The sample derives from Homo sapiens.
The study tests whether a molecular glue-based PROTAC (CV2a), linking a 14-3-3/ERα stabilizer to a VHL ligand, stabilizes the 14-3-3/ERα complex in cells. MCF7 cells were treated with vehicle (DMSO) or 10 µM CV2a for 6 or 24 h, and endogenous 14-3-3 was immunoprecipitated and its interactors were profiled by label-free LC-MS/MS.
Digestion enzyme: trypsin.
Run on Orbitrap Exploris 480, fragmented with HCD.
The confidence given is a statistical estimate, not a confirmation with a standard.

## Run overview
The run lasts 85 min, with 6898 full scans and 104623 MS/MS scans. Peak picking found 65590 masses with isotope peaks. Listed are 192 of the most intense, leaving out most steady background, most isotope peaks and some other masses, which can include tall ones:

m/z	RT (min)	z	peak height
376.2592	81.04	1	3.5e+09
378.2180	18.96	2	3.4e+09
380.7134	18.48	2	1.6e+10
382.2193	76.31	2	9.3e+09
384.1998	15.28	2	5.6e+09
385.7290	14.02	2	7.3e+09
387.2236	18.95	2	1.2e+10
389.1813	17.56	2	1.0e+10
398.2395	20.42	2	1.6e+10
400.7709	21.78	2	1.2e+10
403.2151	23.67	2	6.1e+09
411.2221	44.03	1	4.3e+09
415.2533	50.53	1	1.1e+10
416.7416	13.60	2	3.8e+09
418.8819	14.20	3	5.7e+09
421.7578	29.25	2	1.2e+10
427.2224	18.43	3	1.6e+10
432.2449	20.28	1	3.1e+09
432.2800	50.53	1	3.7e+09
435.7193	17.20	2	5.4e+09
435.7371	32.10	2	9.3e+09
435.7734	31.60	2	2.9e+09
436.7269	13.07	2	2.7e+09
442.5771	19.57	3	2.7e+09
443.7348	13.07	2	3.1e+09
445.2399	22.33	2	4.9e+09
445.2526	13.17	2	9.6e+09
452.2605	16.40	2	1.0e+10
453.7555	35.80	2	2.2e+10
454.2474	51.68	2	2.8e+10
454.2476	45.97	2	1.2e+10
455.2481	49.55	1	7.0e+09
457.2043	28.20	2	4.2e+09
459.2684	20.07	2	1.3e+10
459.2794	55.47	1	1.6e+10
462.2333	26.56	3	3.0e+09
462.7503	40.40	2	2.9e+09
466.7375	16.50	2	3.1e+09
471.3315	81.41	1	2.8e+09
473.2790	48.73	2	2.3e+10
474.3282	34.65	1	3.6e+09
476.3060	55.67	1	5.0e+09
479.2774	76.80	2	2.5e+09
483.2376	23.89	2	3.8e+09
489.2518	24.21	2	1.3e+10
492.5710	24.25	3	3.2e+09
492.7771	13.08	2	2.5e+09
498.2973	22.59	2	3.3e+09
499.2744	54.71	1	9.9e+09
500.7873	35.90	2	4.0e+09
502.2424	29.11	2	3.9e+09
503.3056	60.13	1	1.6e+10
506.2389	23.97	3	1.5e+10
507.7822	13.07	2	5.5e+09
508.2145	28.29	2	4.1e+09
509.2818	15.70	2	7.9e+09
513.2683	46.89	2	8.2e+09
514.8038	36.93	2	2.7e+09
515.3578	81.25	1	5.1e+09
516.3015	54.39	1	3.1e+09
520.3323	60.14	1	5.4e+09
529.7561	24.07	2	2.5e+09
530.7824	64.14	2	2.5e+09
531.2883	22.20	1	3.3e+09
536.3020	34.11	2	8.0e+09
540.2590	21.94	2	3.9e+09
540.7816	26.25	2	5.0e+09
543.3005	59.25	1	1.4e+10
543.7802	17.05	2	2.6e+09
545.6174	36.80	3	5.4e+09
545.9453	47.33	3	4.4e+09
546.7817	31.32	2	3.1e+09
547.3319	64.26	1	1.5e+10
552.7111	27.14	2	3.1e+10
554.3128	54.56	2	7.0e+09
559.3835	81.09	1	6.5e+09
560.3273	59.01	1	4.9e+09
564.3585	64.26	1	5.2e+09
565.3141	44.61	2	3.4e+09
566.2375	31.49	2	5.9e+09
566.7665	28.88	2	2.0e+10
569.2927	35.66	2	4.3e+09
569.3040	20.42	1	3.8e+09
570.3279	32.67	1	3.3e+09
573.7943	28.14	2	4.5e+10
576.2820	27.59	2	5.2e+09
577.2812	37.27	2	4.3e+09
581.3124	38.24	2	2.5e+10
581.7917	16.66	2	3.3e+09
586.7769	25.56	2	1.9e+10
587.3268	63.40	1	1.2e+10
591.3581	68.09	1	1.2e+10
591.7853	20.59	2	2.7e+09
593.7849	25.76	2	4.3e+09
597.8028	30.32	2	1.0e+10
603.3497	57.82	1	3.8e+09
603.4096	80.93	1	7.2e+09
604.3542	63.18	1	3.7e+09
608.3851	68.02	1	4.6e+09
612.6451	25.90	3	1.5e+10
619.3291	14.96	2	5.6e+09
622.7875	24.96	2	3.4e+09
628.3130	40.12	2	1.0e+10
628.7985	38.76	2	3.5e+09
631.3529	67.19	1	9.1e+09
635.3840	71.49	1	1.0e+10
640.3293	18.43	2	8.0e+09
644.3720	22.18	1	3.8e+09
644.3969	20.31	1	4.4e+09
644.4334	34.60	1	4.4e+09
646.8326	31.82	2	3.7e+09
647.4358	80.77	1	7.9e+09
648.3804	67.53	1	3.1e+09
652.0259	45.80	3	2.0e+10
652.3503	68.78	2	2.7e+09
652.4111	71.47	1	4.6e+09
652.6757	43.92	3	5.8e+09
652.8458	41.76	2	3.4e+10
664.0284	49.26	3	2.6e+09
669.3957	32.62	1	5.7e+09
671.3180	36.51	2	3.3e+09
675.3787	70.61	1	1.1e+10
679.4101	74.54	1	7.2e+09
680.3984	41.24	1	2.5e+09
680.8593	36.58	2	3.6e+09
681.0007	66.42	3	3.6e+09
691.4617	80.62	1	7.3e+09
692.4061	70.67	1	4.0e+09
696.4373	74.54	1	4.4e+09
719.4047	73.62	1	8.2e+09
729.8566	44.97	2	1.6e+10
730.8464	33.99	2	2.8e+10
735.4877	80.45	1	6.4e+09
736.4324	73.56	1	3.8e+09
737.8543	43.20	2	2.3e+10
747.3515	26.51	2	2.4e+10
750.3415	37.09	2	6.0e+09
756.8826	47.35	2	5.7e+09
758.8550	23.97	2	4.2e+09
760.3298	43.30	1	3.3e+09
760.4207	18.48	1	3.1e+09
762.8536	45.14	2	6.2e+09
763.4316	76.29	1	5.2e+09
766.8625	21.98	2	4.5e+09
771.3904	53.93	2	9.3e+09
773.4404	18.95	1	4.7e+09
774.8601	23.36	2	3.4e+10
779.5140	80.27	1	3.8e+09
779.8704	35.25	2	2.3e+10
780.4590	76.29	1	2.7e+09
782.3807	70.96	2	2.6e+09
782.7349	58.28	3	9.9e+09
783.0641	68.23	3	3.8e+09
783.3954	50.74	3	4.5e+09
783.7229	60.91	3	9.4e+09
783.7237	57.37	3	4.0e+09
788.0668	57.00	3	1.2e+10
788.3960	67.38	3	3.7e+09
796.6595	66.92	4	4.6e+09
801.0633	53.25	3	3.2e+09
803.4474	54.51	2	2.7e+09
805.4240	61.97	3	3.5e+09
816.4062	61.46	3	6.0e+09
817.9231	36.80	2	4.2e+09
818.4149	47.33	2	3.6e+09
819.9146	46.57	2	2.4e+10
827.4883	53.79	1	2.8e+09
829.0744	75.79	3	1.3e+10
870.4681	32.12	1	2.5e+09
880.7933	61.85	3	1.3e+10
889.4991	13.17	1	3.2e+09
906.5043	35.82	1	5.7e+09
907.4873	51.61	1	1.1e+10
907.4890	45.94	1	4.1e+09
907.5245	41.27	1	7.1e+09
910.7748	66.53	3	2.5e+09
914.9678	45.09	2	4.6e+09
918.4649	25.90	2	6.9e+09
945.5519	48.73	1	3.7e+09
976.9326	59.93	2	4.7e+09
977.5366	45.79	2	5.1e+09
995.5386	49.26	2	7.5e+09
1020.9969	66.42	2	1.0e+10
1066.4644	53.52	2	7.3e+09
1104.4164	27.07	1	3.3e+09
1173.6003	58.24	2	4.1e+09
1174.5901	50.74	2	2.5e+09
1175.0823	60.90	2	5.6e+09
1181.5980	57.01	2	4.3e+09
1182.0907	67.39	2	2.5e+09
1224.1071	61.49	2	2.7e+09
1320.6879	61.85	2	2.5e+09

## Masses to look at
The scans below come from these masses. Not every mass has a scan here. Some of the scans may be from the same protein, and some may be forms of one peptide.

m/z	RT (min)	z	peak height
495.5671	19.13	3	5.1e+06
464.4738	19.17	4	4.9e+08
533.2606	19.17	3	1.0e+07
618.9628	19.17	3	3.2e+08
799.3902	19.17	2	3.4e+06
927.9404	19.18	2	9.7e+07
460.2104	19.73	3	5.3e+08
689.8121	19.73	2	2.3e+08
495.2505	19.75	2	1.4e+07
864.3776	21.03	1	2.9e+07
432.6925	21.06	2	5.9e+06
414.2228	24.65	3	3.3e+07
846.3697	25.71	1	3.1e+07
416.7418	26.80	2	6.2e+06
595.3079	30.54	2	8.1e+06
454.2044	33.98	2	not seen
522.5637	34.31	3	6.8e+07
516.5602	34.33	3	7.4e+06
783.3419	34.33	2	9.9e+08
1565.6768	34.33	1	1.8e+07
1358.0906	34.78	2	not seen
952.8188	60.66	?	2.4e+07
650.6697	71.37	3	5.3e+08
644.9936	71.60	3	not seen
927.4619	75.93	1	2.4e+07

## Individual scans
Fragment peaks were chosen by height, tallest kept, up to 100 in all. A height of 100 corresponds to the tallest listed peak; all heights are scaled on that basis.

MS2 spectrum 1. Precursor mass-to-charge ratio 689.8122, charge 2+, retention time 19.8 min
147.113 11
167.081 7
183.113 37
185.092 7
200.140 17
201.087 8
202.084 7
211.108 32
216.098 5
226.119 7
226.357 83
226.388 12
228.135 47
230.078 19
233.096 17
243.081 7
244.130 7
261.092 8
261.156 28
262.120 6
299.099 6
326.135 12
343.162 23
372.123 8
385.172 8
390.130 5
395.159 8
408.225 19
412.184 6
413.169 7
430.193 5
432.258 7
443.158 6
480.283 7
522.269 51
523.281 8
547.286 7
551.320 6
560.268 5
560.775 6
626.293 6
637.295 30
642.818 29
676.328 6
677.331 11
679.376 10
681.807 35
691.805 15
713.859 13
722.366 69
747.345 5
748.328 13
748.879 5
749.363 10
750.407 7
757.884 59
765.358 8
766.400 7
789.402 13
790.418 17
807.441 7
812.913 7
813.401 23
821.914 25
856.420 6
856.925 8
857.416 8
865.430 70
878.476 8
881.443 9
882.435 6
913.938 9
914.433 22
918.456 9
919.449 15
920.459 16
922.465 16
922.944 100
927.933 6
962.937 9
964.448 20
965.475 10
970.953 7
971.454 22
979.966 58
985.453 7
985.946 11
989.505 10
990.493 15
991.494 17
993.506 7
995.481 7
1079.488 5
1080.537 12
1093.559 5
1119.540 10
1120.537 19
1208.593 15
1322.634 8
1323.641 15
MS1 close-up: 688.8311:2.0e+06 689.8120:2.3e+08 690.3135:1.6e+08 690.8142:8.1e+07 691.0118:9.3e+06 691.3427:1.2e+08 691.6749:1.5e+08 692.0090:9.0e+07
Fragment assignments: y(1) +K at 147.113 | y(3) +ER at 432.258 | y(4) +D at 547.286 | y(5) +E at 676.328 | y(7) +EL at 918.456 | b(2) +EM at 261.092 | b(3) +E at 390.130 | b(2)-H2O at 243.081 | b(3)-H2O at 372.123 | b(4)-H2O at 443.158 | a(2) at 233.096
Assignment: EMEAELEDERK
Assignment confidence: 0.90
Close rivals: none
From: Myosin-9 (MYH9, P35579)

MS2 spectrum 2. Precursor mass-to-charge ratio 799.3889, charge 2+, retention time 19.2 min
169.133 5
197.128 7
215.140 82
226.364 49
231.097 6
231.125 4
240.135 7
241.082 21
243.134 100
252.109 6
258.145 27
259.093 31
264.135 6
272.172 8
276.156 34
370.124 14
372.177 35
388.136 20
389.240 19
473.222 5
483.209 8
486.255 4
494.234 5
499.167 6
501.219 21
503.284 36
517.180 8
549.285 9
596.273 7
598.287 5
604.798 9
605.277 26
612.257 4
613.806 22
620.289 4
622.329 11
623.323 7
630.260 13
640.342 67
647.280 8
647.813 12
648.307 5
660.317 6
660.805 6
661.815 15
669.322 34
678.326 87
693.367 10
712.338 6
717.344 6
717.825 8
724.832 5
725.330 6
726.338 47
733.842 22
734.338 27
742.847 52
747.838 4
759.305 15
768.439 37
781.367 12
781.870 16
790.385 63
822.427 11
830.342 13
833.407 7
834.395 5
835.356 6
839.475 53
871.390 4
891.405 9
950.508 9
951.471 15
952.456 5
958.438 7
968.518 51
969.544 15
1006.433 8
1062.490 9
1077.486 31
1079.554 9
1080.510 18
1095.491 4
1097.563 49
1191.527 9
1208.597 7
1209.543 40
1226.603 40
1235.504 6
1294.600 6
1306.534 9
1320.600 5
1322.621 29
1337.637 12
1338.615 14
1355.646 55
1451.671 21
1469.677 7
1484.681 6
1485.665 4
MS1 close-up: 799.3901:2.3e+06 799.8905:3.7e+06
Fragment assignments: y(2) +EK at 276.156 | y(3) +L at 389.240 | y(4) +N at 503.284 | y(5) +H at 640.342 | y(6) +K at 768.439 | y(7) +A at 839.475 | y(8) +E at 968.518 | y(9) +E at 1097.563 | y(9)^2 at 549.285 | y(10) +E at 1226.603 | y(10)^2 at 613.806 | y(11) +E at 1355.646 | y(11)^2 at 678.326 | y(12) +E at 1484.681 | y(12)^2 at 742.847 | b(2) +LE at 243.134 | b(3) +E at 372.177 | b(4) +E at 501.219 | b(5) +E at 630.260 | b(6) +E at 759.305 | b(7) +A at 830.342 | b(8) +K at 958.438 | b(9) +H at 1095.491 | b(10) +N at 1209.543 | b(10)^2 at 605.277 | b(11) +L at 1322.621 | b(11)^2 at 661.815 | b(12) +E at 1451.671 | b(12)^2 at 726.338 | y(2)-H2O at 258.145 | y(4)-NH3 at 486.255 | y(5)-H2O at 622.329 | y(8)-H2O at 950.508 | y(9)-H2O at 1079.554 | y(10)-H2O at 1208.597 | y(10)-H2O^2 at 604.798 | y(11)-H2O at 1337.637 | y(11)-NH3 at 1338.615 | y(11)-H2O^2 at 669.322 | y(12)-H2O^2 at 733.842 | y(12)-NH3^2 at 734.338 | b(4)-H2O at 483.209 | b(5)-H2O at 612.257 | b(9)-H2O at 1077.486 | b(10)-H2O at 1191.527 | b(10)-H2O^2 at 596.273 | b(12)-NH3^2 at 717.825 | a(2) at 215.140 | a(4) at 473.222 | parent-H2O^2 at 790.385 | internal EE-CO at 231.097 | internal EE-H2O at 241.082 | internal HN at 252.109 | internal EE at 259.093 | internal EEE-H2O at 370.124 | internal EEE at 388.136 | internal HNLE at 494.234 | internal EEEE at 517.180
Assignment: LEEEEEAKHNLEK
Assignment confidence: 0.99
Close rivals: none
From: Myosin-9 (MYH9, P35579)

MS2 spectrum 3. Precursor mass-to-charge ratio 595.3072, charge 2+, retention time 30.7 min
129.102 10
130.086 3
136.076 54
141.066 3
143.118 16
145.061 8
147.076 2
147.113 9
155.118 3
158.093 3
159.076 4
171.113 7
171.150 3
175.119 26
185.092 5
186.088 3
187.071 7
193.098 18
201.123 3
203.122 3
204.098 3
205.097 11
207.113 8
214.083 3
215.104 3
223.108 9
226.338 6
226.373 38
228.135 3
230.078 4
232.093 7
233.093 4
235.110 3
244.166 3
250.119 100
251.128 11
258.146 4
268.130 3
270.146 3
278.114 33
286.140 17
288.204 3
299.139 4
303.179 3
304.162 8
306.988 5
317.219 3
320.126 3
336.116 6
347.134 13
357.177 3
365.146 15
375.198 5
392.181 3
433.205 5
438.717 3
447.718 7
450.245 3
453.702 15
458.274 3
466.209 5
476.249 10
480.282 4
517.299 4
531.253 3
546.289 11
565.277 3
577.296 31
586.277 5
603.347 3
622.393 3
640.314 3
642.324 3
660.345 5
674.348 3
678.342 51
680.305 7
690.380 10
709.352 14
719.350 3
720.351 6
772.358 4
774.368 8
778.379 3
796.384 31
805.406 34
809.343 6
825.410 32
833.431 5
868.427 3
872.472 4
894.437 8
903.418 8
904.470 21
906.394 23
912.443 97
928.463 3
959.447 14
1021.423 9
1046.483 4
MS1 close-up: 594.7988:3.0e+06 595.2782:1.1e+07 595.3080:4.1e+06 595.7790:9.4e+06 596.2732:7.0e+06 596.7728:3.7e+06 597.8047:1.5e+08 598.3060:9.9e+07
Fragment assignments: y(1) +R at 175.119 | y(5) at 603.347 | y(6) +S at 690.380 | y(7) +D at 805.406 | y(8) +V at 904.470 | b(2) +AD at 187.071 | b(3) +V at 286.140 | y(1)-NH3 at 158.093 | b(3)-H2O at 268.130 | a(2) at 159.076 | a(3) at 258.146
Assignment: ADVVDSETVVR
Assignment confidence: 0.90
Close rivals: none
From: Epithelial splicing regulatory protein 2 (ESRP2, Q9H6T0)
Looks chimeric with: SGSYSYLEER/2 at m/z 595.77, with b(2) at 145.061 | b(3) at 232.093 | y(2) at 304.162 | y(3) at 433.205 | y(4) at 546.289 | y(5) at 709.352 | y(6) at 796.384 | y(7) at 959.447 | y(8) at 1046.483

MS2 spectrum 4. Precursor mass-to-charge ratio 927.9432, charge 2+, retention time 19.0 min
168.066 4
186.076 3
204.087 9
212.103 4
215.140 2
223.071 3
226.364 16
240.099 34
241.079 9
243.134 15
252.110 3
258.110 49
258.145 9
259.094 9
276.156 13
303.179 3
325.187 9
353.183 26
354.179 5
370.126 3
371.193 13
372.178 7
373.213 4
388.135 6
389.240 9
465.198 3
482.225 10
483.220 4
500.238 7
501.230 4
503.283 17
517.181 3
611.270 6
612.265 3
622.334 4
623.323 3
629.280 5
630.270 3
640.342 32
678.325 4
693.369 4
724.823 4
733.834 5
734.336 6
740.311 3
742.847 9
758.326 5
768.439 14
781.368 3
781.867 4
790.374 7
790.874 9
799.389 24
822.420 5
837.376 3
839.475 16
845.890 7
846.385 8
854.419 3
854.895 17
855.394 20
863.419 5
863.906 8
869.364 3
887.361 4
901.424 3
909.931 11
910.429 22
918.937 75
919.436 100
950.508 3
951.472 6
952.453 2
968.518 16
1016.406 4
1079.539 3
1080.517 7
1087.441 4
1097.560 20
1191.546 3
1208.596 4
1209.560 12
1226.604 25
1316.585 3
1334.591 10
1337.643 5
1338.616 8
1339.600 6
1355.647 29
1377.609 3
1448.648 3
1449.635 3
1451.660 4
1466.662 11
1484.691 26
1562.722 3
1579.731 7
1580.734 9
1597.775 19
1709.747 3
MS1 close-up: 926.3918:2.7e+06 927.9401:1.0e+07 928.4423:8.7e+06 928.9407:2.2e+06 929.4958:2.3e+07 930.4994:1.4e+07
Relative to scan 2, this peptide measures about 257.11 Da heavier. The two peak together, so the shorter may have broken off the longer in the ion source. Shared peaks include scan 2's y(7), y(8), y(9), y(10), y(11), y(11)^2, y(12) and y(12)^2. Moved by the same mass: that scan's b(2) to 500.238 (b(4) here), b(3) to 629.280 (b(5) here), b(4) to 758.326 (b(6) here), b(5) to 887.361 (b(7) here), b(6) to 1016.406 (b(8) here).
Fragment assignments: y(2) +EK at 276.156 | y(3) +L at 389.240 | y(4) +N at 503.283 | y(5) +H at 640.342 | y(6) +K at 768.439 | y(7) +A at 839.475 | y(8) +E at 968.518 | y(9) +E at 1097.560 | y(10) +E at 1226.604 | y(11) +E at 1355.647 | y(11)^2 at 678.325 | y(12) +E at 1484.691 | y(12)^2 at 742.847 | y(13) +L at 1597.775 | y(13)^2 at 799.389 | y(14)^2 +Q at 863.419 | b(2) +EQ at 258.110 | b(3) +L at 371.193 | b(4) +E at 500.238 | b(5) +E at 629.280 | b(6) +E at 758.326 | b(7) +E at 887.361 | b(8) +E at 1016.406 | b(9) +A at 1087.441 | b(12)^2 +KHN at 733.834 | b(13) +L at 1579.731 | b(13)^2 at 790.374 | b(14)^2 +E at 854.895 | y(2)-H2O at 258.145 | y(5)-H2O at 622.334 | y(5)-NH3 at 623.323 | y(8)-H2O at 950.508 | y(9)-H2O at 1079.539 | y(10)-H2O at 1208.596 | y(11)-H2O at 1337.643 | y(11)-NH3 at 1338.616 | y(12)-NH3^2 at 734.336 | y(13)-NH3 at 1580.734 | y(13)-NH3^2 at 790.874 | y(14)-H2O^2 at 854.419 | b(2)-H2O at 240.099 | b(2)-NH3 at 241.079 | b(3)-H2O at 353.183 | b(4)-H2O at 482.225 | b(5)-H2O at 611.270 | b(6)-H2O at 740.311 | b(7)-H2O at 869.364 | b(11)-H2O at 1334.591 | b(12)-H2O at 1448.648 | b(12)-H2O^2 at 724.823 | b(13)-H2O^2 at 781.368 | b(14)-H2O^2 at 845.890 | b(14)-NH3^2 at 846.385 | parent-H2O^2 at 918.937 | parent-NH3^2 at 919.436 | internal LE-CO at 215.140 | internal LE at 243.134 | internal HN at 252.110 | internal EE at 259.094 | internal EEE-H2O at 370.126 | internal LEE at 372.178 | internal EEE at 388.135 | internal EEEE at 517.181 | b(13)-H2O^2 M+1 at 781.867 | b(14)^2 M+1 at 855.394
Assignment: EQLEEEEEAKHNLEK
Assignment confidence: 0.99
Close rivals: none
From: Myosin-9 (MYH9, P35579)

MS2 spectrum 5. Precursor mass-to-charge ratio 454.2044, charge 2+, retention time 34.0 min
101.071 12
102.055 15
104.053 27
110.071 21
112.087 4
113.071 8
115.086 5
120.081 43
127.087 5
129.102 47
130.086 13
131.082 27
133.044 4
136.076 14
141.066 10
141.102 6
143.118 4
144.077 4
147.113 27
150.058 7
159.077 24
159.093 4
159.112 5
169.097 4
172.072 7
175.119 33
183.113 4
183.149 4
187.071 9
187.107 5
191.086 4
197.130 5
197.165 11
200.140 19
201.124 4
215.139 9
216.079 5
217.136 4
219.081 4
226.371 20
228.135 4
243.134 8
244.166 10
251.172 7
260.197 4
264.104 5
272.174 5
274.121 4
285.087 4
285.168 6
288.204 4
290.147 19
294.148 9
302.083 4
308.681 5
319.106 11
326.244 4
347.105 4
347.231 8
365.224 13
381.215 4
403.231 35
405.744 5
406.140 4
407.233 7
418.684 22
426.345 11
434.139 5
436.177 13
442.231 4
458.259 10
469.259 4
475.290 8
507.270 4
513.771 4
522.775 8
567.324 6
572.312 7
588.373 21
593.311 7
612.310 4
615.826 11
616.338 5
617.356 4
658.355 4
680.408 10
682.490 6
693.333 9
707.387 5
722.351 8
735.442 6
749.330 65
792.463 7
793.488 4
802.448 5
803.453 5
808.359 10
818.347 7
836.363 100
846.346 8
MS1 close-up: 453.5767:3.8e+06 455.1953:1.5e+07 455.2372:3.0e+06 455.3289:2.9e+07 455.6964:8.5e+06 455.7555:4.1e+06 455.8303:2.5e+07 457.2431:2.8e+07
Fragment assignments: -
Assignment: no confident match

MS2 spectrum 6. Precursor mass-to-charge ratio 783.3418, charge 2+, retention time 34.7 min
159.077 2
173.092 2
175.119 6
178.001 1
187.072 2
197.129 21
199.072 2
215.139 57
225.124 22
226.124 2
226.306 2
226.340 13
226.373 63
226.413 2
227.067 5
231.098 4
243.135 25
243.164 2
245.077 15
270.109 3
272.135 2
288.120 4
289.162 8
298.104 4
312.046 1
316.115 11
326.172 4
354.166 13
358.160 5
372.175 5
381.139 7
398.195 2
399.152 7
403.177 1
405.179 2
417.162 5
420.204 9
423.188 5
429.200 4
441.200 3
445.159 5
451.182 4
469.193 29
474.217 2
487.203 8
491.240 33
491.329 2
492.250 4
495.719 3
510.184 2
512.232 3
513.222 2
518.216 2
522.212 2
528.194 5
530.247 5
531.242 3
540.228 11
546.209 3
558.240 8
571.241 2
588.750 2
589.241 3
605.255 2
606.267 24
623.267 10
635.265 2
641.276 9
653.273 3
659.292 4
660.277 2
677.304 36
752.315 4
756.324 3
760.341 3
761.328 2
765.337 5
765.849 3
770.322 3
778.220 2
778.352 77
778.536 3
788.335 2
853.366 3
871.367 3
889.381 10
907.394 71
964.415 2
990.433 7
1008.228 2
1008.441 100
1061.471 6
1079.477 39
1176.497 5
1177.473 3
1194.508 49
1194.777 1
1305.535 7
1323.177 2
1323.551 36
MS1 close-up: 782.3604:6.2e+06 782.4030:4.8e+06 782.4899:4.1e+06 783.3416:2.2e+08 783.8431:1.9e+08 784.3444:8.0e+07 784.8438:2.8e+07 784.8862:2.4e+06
Fragment assignments: y(1) +R at 175.119 | y(2) +N at 289.162 | y(3) +M at 420.204 | y(4) +A at 491.240 | y(5) +D at 606.267 | y(6) +A at 677.304 | y(7) +T at 778.352 | y(8) +E at 907.394 | y(9) +T at 1008.441 | y(10) +A at 1079.477 | y(11) +D at 1194.508 | y(12) +E at 1323.551 | b(2) +EL at 243.135 | b(3) +E at 372.175 | b(4) +D at 487.203 | b(5) +A at 558.240 | b(6) +T at 659.292 | b(7) +E at 788.335 | b(8) +T at 889.381 | y(2)-NH3 at 272.135 | y(3)-NH3 at 403.177 | y(4)-NH3 at 474.217 | y(5)-NH3 at 589.241 | y(6)-NH3 at 660.277 | y(7)-H2O at 760.341 | y(7)-NH3 at 761.328 | y(9)-H2O at 990.433 | y(9)-H2O^2 at 495.719 | y(10)-H2O at 1061.471 | y(10)-H2O^2 at 531.242 | y(11)-H2O at 1176.497 | y(11)-NH3 at 1177.473 | y(11)-H2O^2 at 588.750 | y(12)-H2O at 1305.535 | y(12)-H2O^2 at 653.273 | b(2)-H2O at 225.124 | b(3)-H2O at 354.166 | b(4)-H2O at 469.193 | b(5)-H2O at 540.228 | b(6)-H2O at 641.276 | b(7)-H2O at 770.322 | b(8)-H2O at 871.367 | a(2) at 215.139 | a(5) at 530.247 | internal DA-CO at 159.077 | internal AT at 173.092 | internal DA at 187.072 | internal ED-H2O at 227.067 | internal TE at 231.098 | internal ED at 245.077 | internal DAT-H2O at 270.109 | internal DAT at 288.120 | internal EDA-H2O at 298.104 | internal EDA at 316.115 | internal LED at 358.160 | internal EDAT at 417.162 | internal LEDA at 429.200
Assignment: ELEDATETADAMNR
Assignment confidence: 0.99
Close rivals: none
From: Myosin-9 (MYH9, P35579)

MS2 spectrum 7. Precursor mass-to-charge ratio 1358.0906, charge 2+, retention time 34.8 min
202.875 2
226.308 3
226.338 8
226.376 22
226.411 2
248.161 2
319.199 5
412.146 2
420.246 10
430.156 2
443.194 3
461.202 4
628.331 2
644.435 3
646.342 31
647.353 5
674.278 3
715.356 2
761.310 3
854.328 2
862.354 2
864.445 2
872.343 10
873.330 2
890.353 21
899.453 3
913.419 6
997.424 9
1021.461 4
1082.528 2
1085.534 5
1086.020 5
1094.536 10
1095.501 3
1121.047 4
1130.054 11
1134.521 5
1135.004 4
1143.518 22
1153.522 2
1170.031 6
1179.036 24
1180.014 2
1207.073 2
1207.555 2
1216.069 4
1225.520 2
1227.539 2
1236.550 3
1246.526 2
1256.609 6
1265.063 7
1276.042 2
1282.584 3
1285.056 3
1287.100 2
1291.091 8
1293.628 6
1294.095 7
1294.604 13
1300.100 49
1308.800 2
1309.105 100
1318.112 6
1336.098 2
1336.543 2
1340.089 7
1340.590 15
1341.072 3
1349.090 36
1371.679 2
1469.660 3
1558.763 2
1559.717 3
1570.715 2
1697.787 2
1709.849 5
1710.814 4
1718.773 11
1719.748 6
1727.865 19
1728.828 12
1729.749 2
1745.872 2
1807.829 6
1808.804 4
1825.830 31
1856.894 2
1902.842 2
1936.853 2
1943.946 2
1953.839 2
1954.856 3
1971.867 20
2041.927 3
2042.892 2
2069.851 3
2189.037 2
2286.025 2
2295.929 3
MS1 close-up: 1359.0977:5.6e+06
Fragment assignments: -
Assignment: none found

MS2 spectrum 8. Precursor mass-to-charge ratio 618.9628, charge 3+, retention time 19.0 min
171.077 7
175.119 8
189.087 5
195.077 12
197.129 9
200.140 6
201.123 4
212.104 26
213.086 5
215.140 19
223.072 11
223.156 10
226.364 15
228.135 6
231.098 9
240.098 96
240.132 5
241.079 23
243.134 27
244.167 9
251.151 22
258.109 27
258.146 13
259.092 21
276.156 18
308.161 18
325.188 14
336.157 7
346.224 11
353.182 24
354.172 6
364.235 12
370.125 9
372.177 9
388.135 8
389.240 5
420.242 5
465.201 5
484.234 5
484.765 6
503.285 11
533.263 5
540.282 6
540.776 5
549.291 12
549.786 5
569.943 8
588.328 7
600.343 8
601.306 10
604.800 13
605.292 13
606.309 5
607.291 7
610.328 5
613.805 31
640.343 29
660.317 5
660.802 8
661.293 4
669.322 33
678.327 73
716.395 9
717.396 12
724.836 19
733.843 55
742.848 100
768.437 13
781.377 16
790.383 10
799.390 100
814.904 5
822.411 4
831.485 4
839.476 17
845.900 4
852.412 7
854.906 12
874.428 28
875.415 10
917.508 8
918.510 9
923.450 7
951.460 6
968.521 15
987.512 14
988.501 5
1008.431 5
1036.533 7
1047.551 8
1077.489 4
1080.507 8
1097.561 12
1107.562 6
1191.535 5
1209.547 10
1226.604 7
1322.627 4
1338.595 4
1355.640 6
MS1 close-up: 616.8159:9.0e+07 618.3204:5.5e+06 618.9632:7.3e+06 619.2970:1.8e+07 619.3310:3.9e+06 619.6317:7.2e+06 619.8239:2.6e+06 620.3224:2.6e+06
Same neutral mass as scan 4, at another charge and at about the same time. Recurring here: that scan's y(7), y(8), y(9), y(10), y(11), y(11)^2, y(12)^2 and y(13)^2.
Fragment assignments: y(2) +EK at 276.156 | y(3) +L at 389.240 | y(4) +N at 503.285 | y(5) +H at 640.343 | y(6) +K at 768.437 | y(7) +A at 839.476 | y(7)^2 at 420.242 | y(8) +E at 968.521 | y(8)^2 at 484.765 | y(9) +E at 1097.561 | y(10) +E at 1226.604 | y(10)^2 at 613.805 | y(11) +E at 1355.640 | y(11)^2 at 678.327 | y(12)^2 +E at 742.848 | y(13)^2 +L at 799.390 | y(13)^3 at 533.263 | b(2) +EQ at 258.109 | y(2)-H2O at 258.146 | y(9)-H2O^2 at 540.282 | y(9)-NH3^2 at 540.776 | y(10)-H2O^2 at 604.800 | y(10)-NH3^2 at 605.292 | y(11)-H2O^2 at 669.322 | y(12)-H2O^2 at 733.843 | y(13)-H2O^2 at 790.383 | y(14)-NH3^2 at 854.906 | b(2)-H2O at 240.098 | b(2)-NH3 at 241.079 | b(3)-H2O at 353.182 | internal LE-CO at 215.140 | internal NL at 228.135 | internal EE-CO at 231.098 | internal LE at 243.134 | internal EE at 259.092 | internal EEE-H2O at 370.125 | internal LEE at 372.177 | internal EEE at 388.135
Assignment: EQLEEEEEAKHNLEK
Assignment confidence: 0.99
Close rivals: none
From: Myosin-9 (MYH9, P35579)
Looks chimeric with: KALAAAGYDVEK/2 at m/z 618.33, with b(2) at 200.140 | y(7) at 781.377 | y(8) at 852.412 | y(9) at 923.450 | y(10) at 1036.533

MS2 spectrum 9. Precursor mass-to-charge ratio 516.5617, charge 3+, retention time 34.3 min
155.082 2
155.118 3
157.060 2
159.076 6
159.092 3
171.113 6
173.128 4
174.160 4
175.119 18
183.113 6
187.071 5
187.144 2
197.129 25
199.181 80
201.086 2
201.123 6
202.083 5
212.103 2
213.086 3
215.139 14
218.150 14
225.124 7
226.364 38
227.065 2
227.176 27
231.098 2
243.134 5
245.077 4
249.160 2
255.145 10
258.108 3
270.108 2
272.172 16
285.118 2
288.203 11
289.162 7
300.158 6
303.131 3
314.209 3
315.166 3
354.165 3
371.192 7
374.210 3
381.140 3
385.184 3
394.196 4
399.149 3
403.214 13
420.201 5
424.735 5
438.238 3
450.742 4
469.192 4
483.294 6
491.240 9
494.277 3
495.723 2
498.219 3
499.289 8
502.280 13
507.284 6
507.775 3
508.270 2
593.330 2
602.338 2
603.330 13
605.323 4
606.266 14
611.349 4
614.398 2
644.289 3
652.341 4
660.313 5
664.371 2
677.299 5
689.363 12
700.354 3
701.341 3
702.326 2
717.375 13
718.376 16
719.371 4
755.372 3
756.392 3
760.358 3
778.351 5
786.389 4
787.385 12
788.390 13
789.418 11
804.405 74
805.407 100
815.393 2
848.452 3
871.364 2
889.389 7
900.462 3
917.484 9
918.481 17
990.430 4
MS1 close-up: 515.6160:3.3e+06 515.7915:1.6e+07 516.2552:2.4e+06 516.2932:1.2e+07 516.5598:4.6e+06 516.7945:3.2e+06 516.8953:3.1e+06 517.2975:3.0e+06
Fragment assignments: y(1) +R at 175.119 | y(2) +N at 289.162 | y(3) +M at 420.201 | y(4) +A at 491.240 | y(5) +D at 606.266 | y(6) +A at 677.299 | y(7) +T at 778.351 | y(8) +E(-18.01) at 889.389 | y(9) +T at 990.430 | y(9)^2 at 495.723 | b(2) +EL at 243.134 | b(8) at 871.364 | b(2)-H2O at 225.124 | b(3)-H2O at 354.165 | b(4)-H2O at 469.192 | a(2) at 215.139
Assignment: ELEDATE(-18.01)TADAMNR
Assignment confidence: 0.20
Close rivals: ELEDAT(-18.01)ETADAMNR, 0.15
From: Myosin-9 (MYH9, P35579), if the peptide is right

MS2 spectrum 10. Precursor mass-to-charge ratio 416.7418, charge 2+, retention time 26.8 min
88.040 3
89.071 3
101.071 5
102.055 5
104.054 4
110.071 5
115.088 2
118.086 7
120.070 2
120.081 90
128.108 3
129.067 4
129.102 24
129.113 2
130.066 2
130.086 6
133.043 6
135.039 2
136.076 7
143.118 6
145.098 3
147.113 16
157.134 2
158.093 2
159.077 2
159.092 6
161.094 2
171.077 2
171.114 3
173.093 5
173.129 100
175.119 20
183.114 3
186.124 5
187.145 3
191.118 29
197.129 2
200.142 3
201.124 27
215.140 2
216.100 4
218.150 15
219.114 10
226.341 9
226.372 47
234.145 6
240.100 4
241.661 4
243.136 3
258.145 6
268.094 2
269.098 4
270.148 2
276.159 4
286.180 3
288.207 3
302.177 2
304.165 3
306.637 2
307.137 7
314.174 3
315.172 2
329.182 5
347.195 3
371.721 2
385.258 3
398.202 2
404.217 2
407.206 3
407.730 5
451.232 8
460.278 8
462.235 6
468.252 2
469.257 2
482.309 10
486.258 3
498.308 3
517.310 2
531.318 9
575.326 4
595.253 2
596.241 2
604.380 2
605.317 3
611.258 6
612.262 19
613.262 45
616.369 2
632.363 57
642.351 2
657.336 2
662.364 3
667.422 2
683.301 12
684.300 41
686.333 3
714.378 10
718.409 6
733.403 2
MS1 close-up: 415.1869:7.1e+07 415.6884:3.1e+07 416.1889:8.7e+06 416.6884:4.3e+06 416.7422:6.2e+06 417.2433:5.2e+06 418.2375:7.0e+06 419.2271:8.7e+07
Fragment assignments: y(1) +K at 147.113 | y(2) +A at 218.150 | y(3) +E at 347.195 | y(4) +L at 460.278 | y(5) +A at 531.318 | y(6) +T at 632.363 | b(2) +SI at 201.124 | b(3) +T at 302.177 | y(1)-H2O at 129.102 | y(1)-NH3 at 130.086 | y(2)-H2O at 200.142 | y(3)-H2O at 329.182 | b(2)-H2O at 183.114 | a(2) at 173.129 | internal ITA at 286.180 | internal ALE at 314.174 | immonium E at 102.055
Assignment: SITALEAK
Assignment confidence: 0.99
Close rivals: none
From: Myosin-9 (MYH9, P35579)

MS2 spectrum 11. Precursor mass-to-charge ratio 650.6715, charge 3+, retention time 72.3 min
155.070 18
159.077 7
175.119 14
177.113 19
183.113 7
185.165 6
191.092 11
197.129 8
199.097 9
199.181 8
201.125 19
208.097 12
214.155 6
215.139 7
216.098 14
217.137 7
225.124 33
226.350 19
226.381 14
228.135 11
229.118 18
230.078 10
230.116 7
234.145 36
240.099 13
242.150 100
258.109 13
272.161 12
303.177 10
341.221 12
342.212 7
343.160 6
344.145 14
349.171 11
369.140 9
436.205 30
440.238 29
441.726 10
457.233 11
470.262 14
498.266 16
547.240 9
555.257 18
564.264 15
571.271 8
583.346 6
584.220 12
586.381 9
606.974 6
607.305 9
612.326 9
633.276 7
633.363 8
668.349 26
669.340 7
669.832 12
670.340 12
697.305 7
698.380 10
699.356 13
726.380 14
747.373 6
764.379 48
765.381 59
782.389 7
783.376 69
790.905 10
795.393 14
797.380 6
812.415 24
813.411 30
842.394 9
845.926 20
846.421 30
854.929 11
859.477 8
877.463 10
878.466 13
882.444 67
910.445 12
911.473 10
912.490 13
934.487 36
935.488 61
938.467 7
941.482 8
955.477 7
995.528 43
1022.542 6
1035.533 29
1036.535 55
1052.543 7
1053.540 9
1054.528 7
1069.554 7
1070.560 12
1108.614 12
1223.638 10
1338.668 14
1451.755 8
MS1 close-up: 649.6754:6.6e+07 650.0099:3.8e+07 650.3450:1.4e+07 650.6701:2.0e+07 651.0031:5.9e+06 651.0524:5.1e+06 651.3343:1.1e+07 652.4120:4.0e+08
Fragment assignments: y(1) +R at 175.119 | y(2) +Q at 303.177 | y(3) +H at 440.238 | y(4) +D at 555.257 | y(5) +L at 668.349 | y(6) +D at 783.376 | y(7) +V at 882.444 | y(7)^2 at 441.726 | y(8) +L at 995.528 | y(8)^2 at 498.266 | y(9) +L at 1108.614 | y(10) +D at 1223.638 | y(11) +D at 1338.668 | y(11)^2 at 669.832 | y(12) +L at 1451.755 | y(12)^2 at 726.380 | y(13)^2 +E at 790.905 | y(14)^2 +Q at 854.929 | b(2) +LQ at 242.150 | b(7) at 842.394 | b(8) +L at 955.477 | y(13)-NH3^2 at 782.389 | y(14)-H2O^2 at 845.926 | y(14)-NH3^2 at 846.421 | y(15)-NH3^2 at 910.445 | b(2)-NH3 at 225.124 | a(2) at 214.155 | a(3) at 342.212 | internal LDD at 344.145 | internal LDDL at 457.233 | y(11)^2 M+1 at 670.340
Assignment: LQQELDDLLVDLDHQR
Assignment confidence: 0.99
Close rivals: none
From: Myosin-9 (MYH9, P35579)
Looks chimeric with: LQVELDNVTGLLSQSDSK/3 at m/z 649.34, with y(2) at 234.145 | b(3) at 341.221 | y(3) at 349.171 | y(4) at 436.205 | b(4) at 470.262 | y(5) at 564.264 | b(5) at 583.346 | y(7) at 764.379 | b(7) at 812.415 | y(8) at 877.463 | y(9) at 934.487 | y(10) at 1035.533 | b(10) at 1069.554

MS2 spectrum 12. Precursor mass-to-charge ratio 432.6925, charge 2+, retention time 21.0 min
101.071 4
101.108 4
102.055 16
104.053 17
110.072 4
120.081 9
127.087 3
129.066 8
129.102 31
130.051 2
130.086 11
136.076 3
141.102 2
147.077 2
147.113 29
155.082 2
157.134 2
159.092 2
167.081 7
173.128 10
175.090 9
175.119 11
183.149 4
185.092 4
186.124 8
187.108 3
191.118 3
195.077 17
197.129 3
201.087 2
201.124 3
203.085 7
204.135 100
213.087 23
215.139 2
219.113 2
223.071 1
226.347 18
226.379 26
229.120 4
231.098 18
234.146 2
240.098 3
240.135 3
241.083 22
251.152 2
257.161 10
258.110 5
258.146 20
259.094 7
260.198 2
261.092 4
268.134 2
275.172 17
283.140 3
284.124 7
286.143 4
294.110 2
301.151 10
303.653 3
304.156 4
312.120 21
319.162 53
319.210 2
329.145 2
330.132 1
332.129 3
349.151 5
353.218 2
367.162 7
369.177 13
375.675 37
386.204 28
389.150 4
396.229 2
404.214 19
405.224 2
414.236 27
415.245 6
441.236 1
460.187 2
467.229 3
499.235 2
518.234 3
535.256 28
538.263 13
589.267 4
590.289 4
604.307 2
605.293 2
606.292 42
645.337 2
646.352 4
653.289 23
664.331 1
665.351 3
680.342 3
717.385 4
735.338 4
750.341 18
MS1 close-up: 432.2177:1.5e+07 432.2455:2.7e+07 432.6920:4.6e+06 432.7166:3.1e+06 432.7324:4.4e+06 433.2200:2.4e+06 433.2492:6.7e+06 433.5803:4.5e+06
Fragment assignments: y(1) +K at 147.113 | y(2) +Q at 275.172 | y(3) +E at 404.214 | y(4) +M at 535.256 | y(4)^2 at 268.134 | y(5) +A at 606.292 | y(5)^2 at 303.653 | y(6) +E at 735.338 | b(2) +EE at 259.094 | b(3) +A at 330.132 | y(1)-H2O at 129.102 | y(1)-NH3 at 130.086 | y(2)-H2O at 257.161 | y(2)-NH3 at 258.146 | y(3)-H2O at 386.204 | y(4)-NH3 at 518.234 | y(5)-NH3 at 589.267 | b(2)-H2O at 241.083 | b(3)-H2O at 312.120 | a(1) at 102.055 | a(2) at 231.098 | internal EAM at 332.129 | internal MEQ at 389.150 | internal AMEQ at 460.187 | immonium Q at 101.071 | immonium K at 101.108 | immonium M at 104.053
Assignment: EEAMEQK
Assignment confidence: 0.99
Close rivals: none
From: Myosin-9 (MYH9, P35579)

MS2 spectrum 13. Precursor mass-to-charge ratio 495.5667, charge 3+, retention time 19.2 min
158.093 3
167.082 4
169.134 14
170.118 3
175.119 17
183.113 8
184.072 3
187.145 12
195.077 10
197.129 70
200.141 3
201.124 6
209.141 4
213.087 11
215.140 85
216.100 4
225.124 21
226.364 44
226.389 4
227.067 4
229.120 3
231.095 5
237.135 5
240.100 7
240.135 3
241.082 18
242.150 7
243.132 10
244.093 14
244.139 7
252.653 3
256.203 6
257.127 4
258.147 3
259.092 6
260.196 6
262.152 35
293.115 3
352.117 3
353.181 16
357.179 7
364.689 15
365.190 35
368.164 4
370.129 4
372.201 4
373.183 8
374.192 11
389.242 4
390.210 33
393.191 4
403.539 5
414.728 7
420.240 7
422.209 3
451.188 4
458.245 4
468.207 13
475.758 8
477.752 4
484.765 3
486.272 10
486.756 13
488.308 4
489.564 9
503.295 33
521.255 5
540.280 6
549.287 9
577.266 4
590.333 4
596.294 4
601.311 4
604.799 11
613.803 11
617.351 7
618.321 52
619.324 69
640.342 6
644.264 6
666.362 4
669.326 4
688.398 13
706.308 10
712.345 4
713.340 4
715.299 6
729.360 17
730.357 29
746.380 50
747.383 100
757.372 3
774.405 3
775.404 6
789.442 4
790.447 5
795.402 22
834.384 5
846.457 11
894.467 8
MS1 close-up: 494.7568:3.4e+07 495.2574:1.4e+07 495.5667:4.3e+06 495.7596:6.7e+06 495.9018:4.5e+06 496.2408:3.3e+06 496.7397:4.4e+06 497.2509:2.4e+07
Against scan 2, the neutral mass is about 113.08 Da lighter. Shared peaks include scan 2's y(3), y(5), y(9)^2 and y(10)^2. Shifted by that mass: that scan's b(3) to 259.092 (b(2) here).
Fragment assignments: y(3) +LEK at 389.242 | y(5) +HN at 640.342 | y(7)^2 +AK at 420.240 | y(8)^2 +E at 484.765 | y(9)^2 +E at 549.287 | y(10)^2 +E at 613.803 | b(2) +EE at 259.092 | y(2)-H2O at 258.147 | y(8)-H2O^2 at 475.758 | y(9)-H2O^2 at 540.280 | y(10)-H2O^2 at 604.799 | y(11)-H2O^2 at 669.326 | b(2)-H2O at 241.082 | b(3)-H2O at 370.129 | a(2) at 231.095 | parent-H2O^3 at 489.564
Assignment: EEEEEAKHNLEK
Assignment confidence: 0.55
Close rivals: none
From: Myosin-9 (MYH9, P35579), if the peptide is right

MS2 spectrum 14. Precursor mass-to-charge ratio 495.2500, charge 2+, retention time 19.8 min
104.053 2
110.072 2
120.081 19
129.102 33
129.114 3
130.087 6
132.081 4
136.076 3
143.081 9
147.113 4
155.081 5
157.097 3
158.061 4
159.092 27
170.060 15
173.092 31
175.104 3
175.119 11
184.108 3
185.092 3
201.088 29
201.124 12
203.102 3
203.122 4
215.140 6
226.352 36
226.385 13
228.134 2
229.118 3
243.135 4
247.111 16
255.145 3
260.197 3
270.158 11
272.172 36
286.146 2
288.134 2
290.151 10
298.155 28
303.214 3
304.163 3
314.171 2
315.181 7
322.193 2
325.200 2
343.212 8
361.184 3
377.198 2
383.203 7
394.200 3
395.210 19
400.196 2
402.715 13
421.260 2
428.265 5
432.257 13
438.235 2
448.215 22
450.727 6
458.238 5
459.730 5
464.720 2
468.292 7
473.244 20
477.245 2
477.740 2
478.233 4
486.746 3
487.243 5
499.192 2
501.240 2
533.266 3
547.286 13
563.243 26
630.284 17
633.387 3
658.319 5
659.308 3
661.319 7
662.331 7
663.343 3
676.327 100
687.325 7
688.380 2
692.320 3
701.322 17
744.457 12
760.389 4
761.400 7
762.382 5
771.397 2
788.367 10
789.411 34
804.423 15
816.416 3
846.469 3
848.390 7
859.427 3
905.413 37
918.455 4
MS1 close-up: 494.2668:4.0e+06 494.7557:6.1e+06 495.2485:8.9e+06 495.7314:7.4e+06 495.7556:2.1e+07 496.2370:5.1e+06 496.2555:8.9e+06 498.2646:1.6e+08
Relative to scan 1, the neutral mass is about 389.12 Da lighter. The two peak together, so the shorter may have broken off the longer in the ion source. Shared peaks include that scan's y(1), y(3), y(4), y(5) and y(7).
Fragment assignments: y(1) +K at 147.113 | y(2) +R at 303.214 | y(3) +E at 432.257 | y(4) +D at 547.286 | y(5) +E at 676.327 | y(6) +L at 789.411 | y(6)^2 at 395.210 | y(7) +E at 918.455 | y(7)^2 at 459.730 | b(2) +AE at 201.088 | b(3) +L at 314.171 | y(1)-H2O at 129.102 | y(1)-NH3 at 130.087 | y(5)-H2O at 658.319 | y(6)-H2O at 771.397 | y(7)-H2O^2 at 450.727 | a(2) at 173.092 | immonium R at 129.114
Assignment: AELEDERK
Assignment confidence: 0.99
Close rivals: none
From: Myosin-9 (MYH9, P35579) (or a close relative)

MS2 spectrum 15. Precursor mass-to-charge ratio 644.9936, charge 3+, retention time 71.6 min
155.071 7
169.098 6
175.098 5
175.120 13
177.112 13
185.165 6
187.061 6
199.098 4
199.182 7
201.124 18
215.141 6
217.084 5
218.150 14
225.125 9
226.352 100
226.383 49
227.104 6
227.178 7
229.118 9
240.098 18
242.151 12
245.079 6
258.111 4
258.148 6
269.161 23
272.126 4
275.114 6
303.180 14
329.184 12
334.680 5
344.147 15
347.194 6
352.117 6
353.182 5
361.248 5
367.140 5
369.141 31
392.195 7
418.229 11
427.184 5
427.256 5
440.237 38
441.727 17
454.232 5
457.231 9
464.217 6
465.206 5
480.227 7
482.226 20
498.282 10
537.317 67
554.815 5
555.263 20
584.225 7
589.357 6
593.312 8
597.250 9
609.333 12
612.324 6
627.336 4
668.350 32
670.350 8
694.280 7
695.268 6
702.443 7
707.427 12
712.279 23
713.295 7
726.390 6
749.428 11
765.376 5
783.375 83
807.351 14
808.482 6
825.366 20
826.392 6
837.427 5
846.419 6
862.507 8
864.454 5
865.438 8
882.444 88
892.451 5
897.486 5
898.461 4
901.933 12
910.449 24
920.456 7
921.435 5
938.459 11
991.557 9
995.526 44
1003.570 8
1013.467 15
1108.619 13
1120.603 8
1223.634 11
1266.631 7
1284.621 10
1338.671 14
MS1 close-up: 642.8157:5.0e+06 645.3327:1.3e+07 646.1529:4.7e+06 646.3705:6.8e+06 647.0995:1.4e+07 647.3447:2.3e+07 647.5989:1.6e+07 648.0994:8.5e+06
Against scan 11, the neutral mass is about 17.03 Da lighter. Shared peaks include that scan's y(6), y(7), y(7)^2, y(8), y(9), y(10), y(11) and y(12)^2. Shifted by that mass, divided by the ion's charge: that scan's b(7) to 825.366, b(8) to 938.459, y(14)^2 to 846.419.
Fragment assignments: y(1) +R at 175.120 | y(2) +Q at 303.180 | y(3) +H at 440.237 | y(4) +D at 555.263 | y(5) +L at 668.350 | y(5)^2 at 334.680 | y(6) +D at 783.375 | y(6)^2 at 392.195 | y(7) +V at 882.444 | y(7)^2 at 441.727 | y(8) +L at 995.526 | y(9) +L at 1108.619 | y(9)^2 at 554.815 | y(10) +D at 1223.634 | y(10)^2 at 612.324 | y(11) +D at 1338.671 | y(12)^2 +L at 726.390 | y(14)^2 +Q(-17.03)E at 846.419 | y(15)^2 +Q at 910.449 | b(2) +LQ at 242.151 | b(3) +Q(-17.03) at 353.182 | b(4) +E at 482.226 | b(7) +LDD at 825.366 | b(8) +L at 938.459 | y(6)-H2O at 765.376 | y(14)-H2O^2 at 837.427 | y(15)-NH3^2 at 901.933 | b(2)-NH3 at 225.125 | b(4)-H2O at 464.217 | b(4)-NH3 at 465.206 | b(7)-H2O at 807.351 | b(8)-NH3 at 921.435 | a(4) at 454.232 | internal LL-CO at 199.182 | internal LD-CO at 201.124 | internal LL at 227.178 | internal LD at 229.118 | internal QQ(-17.03) at 240.098 | internal LDD at 344.147 | internal QQ(-17.03)E at 369.141 | internal LDDL at 457.231
Assignment: LQQ(-17.03)ELDDLLVDLDHQR
Assignment confidence: 0.75
Close rivals: none
From: Myosin-9 (MYH9, P35579), if the peptide is right

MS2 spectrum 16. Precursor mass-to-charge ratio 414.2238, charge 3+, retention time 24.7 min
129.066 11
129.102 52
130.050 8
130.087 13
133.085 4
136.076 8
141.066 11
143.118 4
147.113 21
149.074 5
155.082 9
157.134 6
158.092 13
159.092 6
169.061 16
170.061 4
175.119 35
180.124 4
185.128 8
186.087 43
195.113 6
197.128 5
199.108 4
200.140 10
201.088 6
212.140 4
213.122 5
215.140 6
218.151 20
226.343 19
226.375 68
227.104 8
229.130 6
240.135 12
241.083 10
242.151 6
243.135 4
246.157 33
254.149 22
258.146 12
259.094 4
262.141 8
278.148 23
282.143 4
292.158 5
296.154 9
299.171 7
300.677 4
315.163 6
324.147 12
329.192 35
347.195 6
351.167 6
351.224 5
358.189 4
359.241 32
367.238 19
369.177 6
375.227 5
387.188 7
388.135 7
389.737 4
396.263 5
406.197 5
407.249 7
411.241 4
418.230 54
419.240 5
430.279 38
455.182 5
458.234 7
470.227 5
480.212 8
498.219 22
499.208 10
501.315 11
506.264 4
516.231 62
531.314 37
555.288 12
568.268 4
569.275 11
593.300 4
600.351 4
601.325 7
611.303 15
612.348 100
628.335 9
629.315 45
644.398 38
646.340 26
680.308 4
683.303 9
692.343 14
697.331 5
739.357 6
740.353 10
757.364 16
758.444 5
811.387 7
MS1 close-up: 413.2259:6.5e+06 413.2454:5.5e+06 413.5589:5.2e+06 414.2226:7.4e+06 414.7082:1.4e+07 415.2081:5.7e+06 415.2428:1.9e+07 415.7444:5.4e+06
Fragment assignments: y(1) +R at 175.119 | y(2) +A at 246.157 | y(3) +L at 359.241 | y(3)^2 at 180.124 | y(4) +A at 430.279 | y(5) +A at 501.315 | y(6) +Q(-17.03) at 612.348 | b(2) +KE at 258.146 | b(3) +E at 387.188 | b(4) +E at 516.231 | b(5) +L at 629.315 | b(5)^2 at 315.163 | b(6) +Q(-17.03) at 740.353 | b(7) +A at 811.387 | b(7)^2 at 406.197 | y(1)-NH3 at 158.092 | y(2)-NH3 at 229.130 | b(2)-H2O at 240.135 | b(3)-H2O at 369.177 | b(4)-H2O at 498.219 | b(4)-NH3 at 499.208 | b(5)-H2O at 611.303 | a(5) at 601.325 | internal EEE at 388.135
Assignment: KEEELQ(-17.03)AALAR
Assignment confidence: 0.75
Close rivals: none
From: Myosin-9 (MYH9, P35579) (or a close relative), if the peptide is right

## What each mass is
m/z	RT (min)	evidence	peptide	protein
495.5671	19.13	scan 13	EEEEEAKHNLEK (uncertain)	MYH9, if the peptide is right
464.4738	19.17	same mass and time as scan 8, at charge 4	EQLEEEEEAKHNLEK	MYH9
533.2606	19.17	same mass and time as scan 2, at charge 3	LEEEEEAKHNLEK	MYH9
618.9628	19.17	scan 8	EQLEEEEEAKHNLEK	MYH9
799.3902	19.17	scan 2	LEEEEEAKHNLEK	MYH9
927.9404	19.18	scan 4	EQLEEEEEAKHNLEK	MYH9
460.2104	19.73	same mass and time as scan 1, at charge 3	EMEAELEDERK	MYH9
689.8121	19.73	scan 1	EMEAELEDERK	MYH9
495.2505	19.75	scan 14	AELEDERK	MYH9 (or a close relative)
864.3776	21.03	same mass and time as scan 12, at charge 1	EEAMEQK	MYH9
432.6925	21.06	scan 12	EEAMEQK	MYH9
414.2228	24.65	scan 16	KEEELQ(-17.03)AALAR (uncertain)	MYH9 (or a close relative), if the peptide is right
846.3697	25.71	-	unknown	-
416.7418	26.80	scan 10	SITALEAK	MYH9
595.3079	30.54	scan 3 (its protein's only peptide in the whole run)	ADVVDSETVVR	ESRP2 (rests on one peptide)
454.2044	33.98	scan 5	unknown	-
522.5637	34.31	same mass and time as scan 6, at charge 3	ELEDATETADAMNR	MYH9
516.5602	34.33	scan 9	ELEDATE(-18.01)TADAMNR (only a guess)	MYH9, if the peptide is right
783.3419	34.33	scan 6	ELEDATETADAMNR	MYH9
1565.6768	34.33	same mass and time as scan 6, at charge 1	ELEDATETADAMNR	MYH9
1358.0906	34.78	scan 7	unknown	-
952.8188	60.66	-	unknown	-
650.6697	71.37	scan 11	LQQELDDLLVDLDHQR	MYH9
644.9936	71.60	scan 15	LQQ(-17.03)ELDDLLVDLDHQR (uncertain)	MYH9, if the peptide is right
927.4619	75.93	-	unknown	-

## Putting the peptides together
- Scans 1, 2, 4, 6, 8, 10, 11, 12 and 14: 8 peptides of Myosin-9 (MYH9, P35579). These scans cover residues 1343-1357, 1418-1433, 1486-1492, 1593-1603, 1808-1815 and 1899-1912 of its 1960 residues. 1 of the peptides could also come from a close relative. Scans 9, 13, 15 and 16 may belong here too.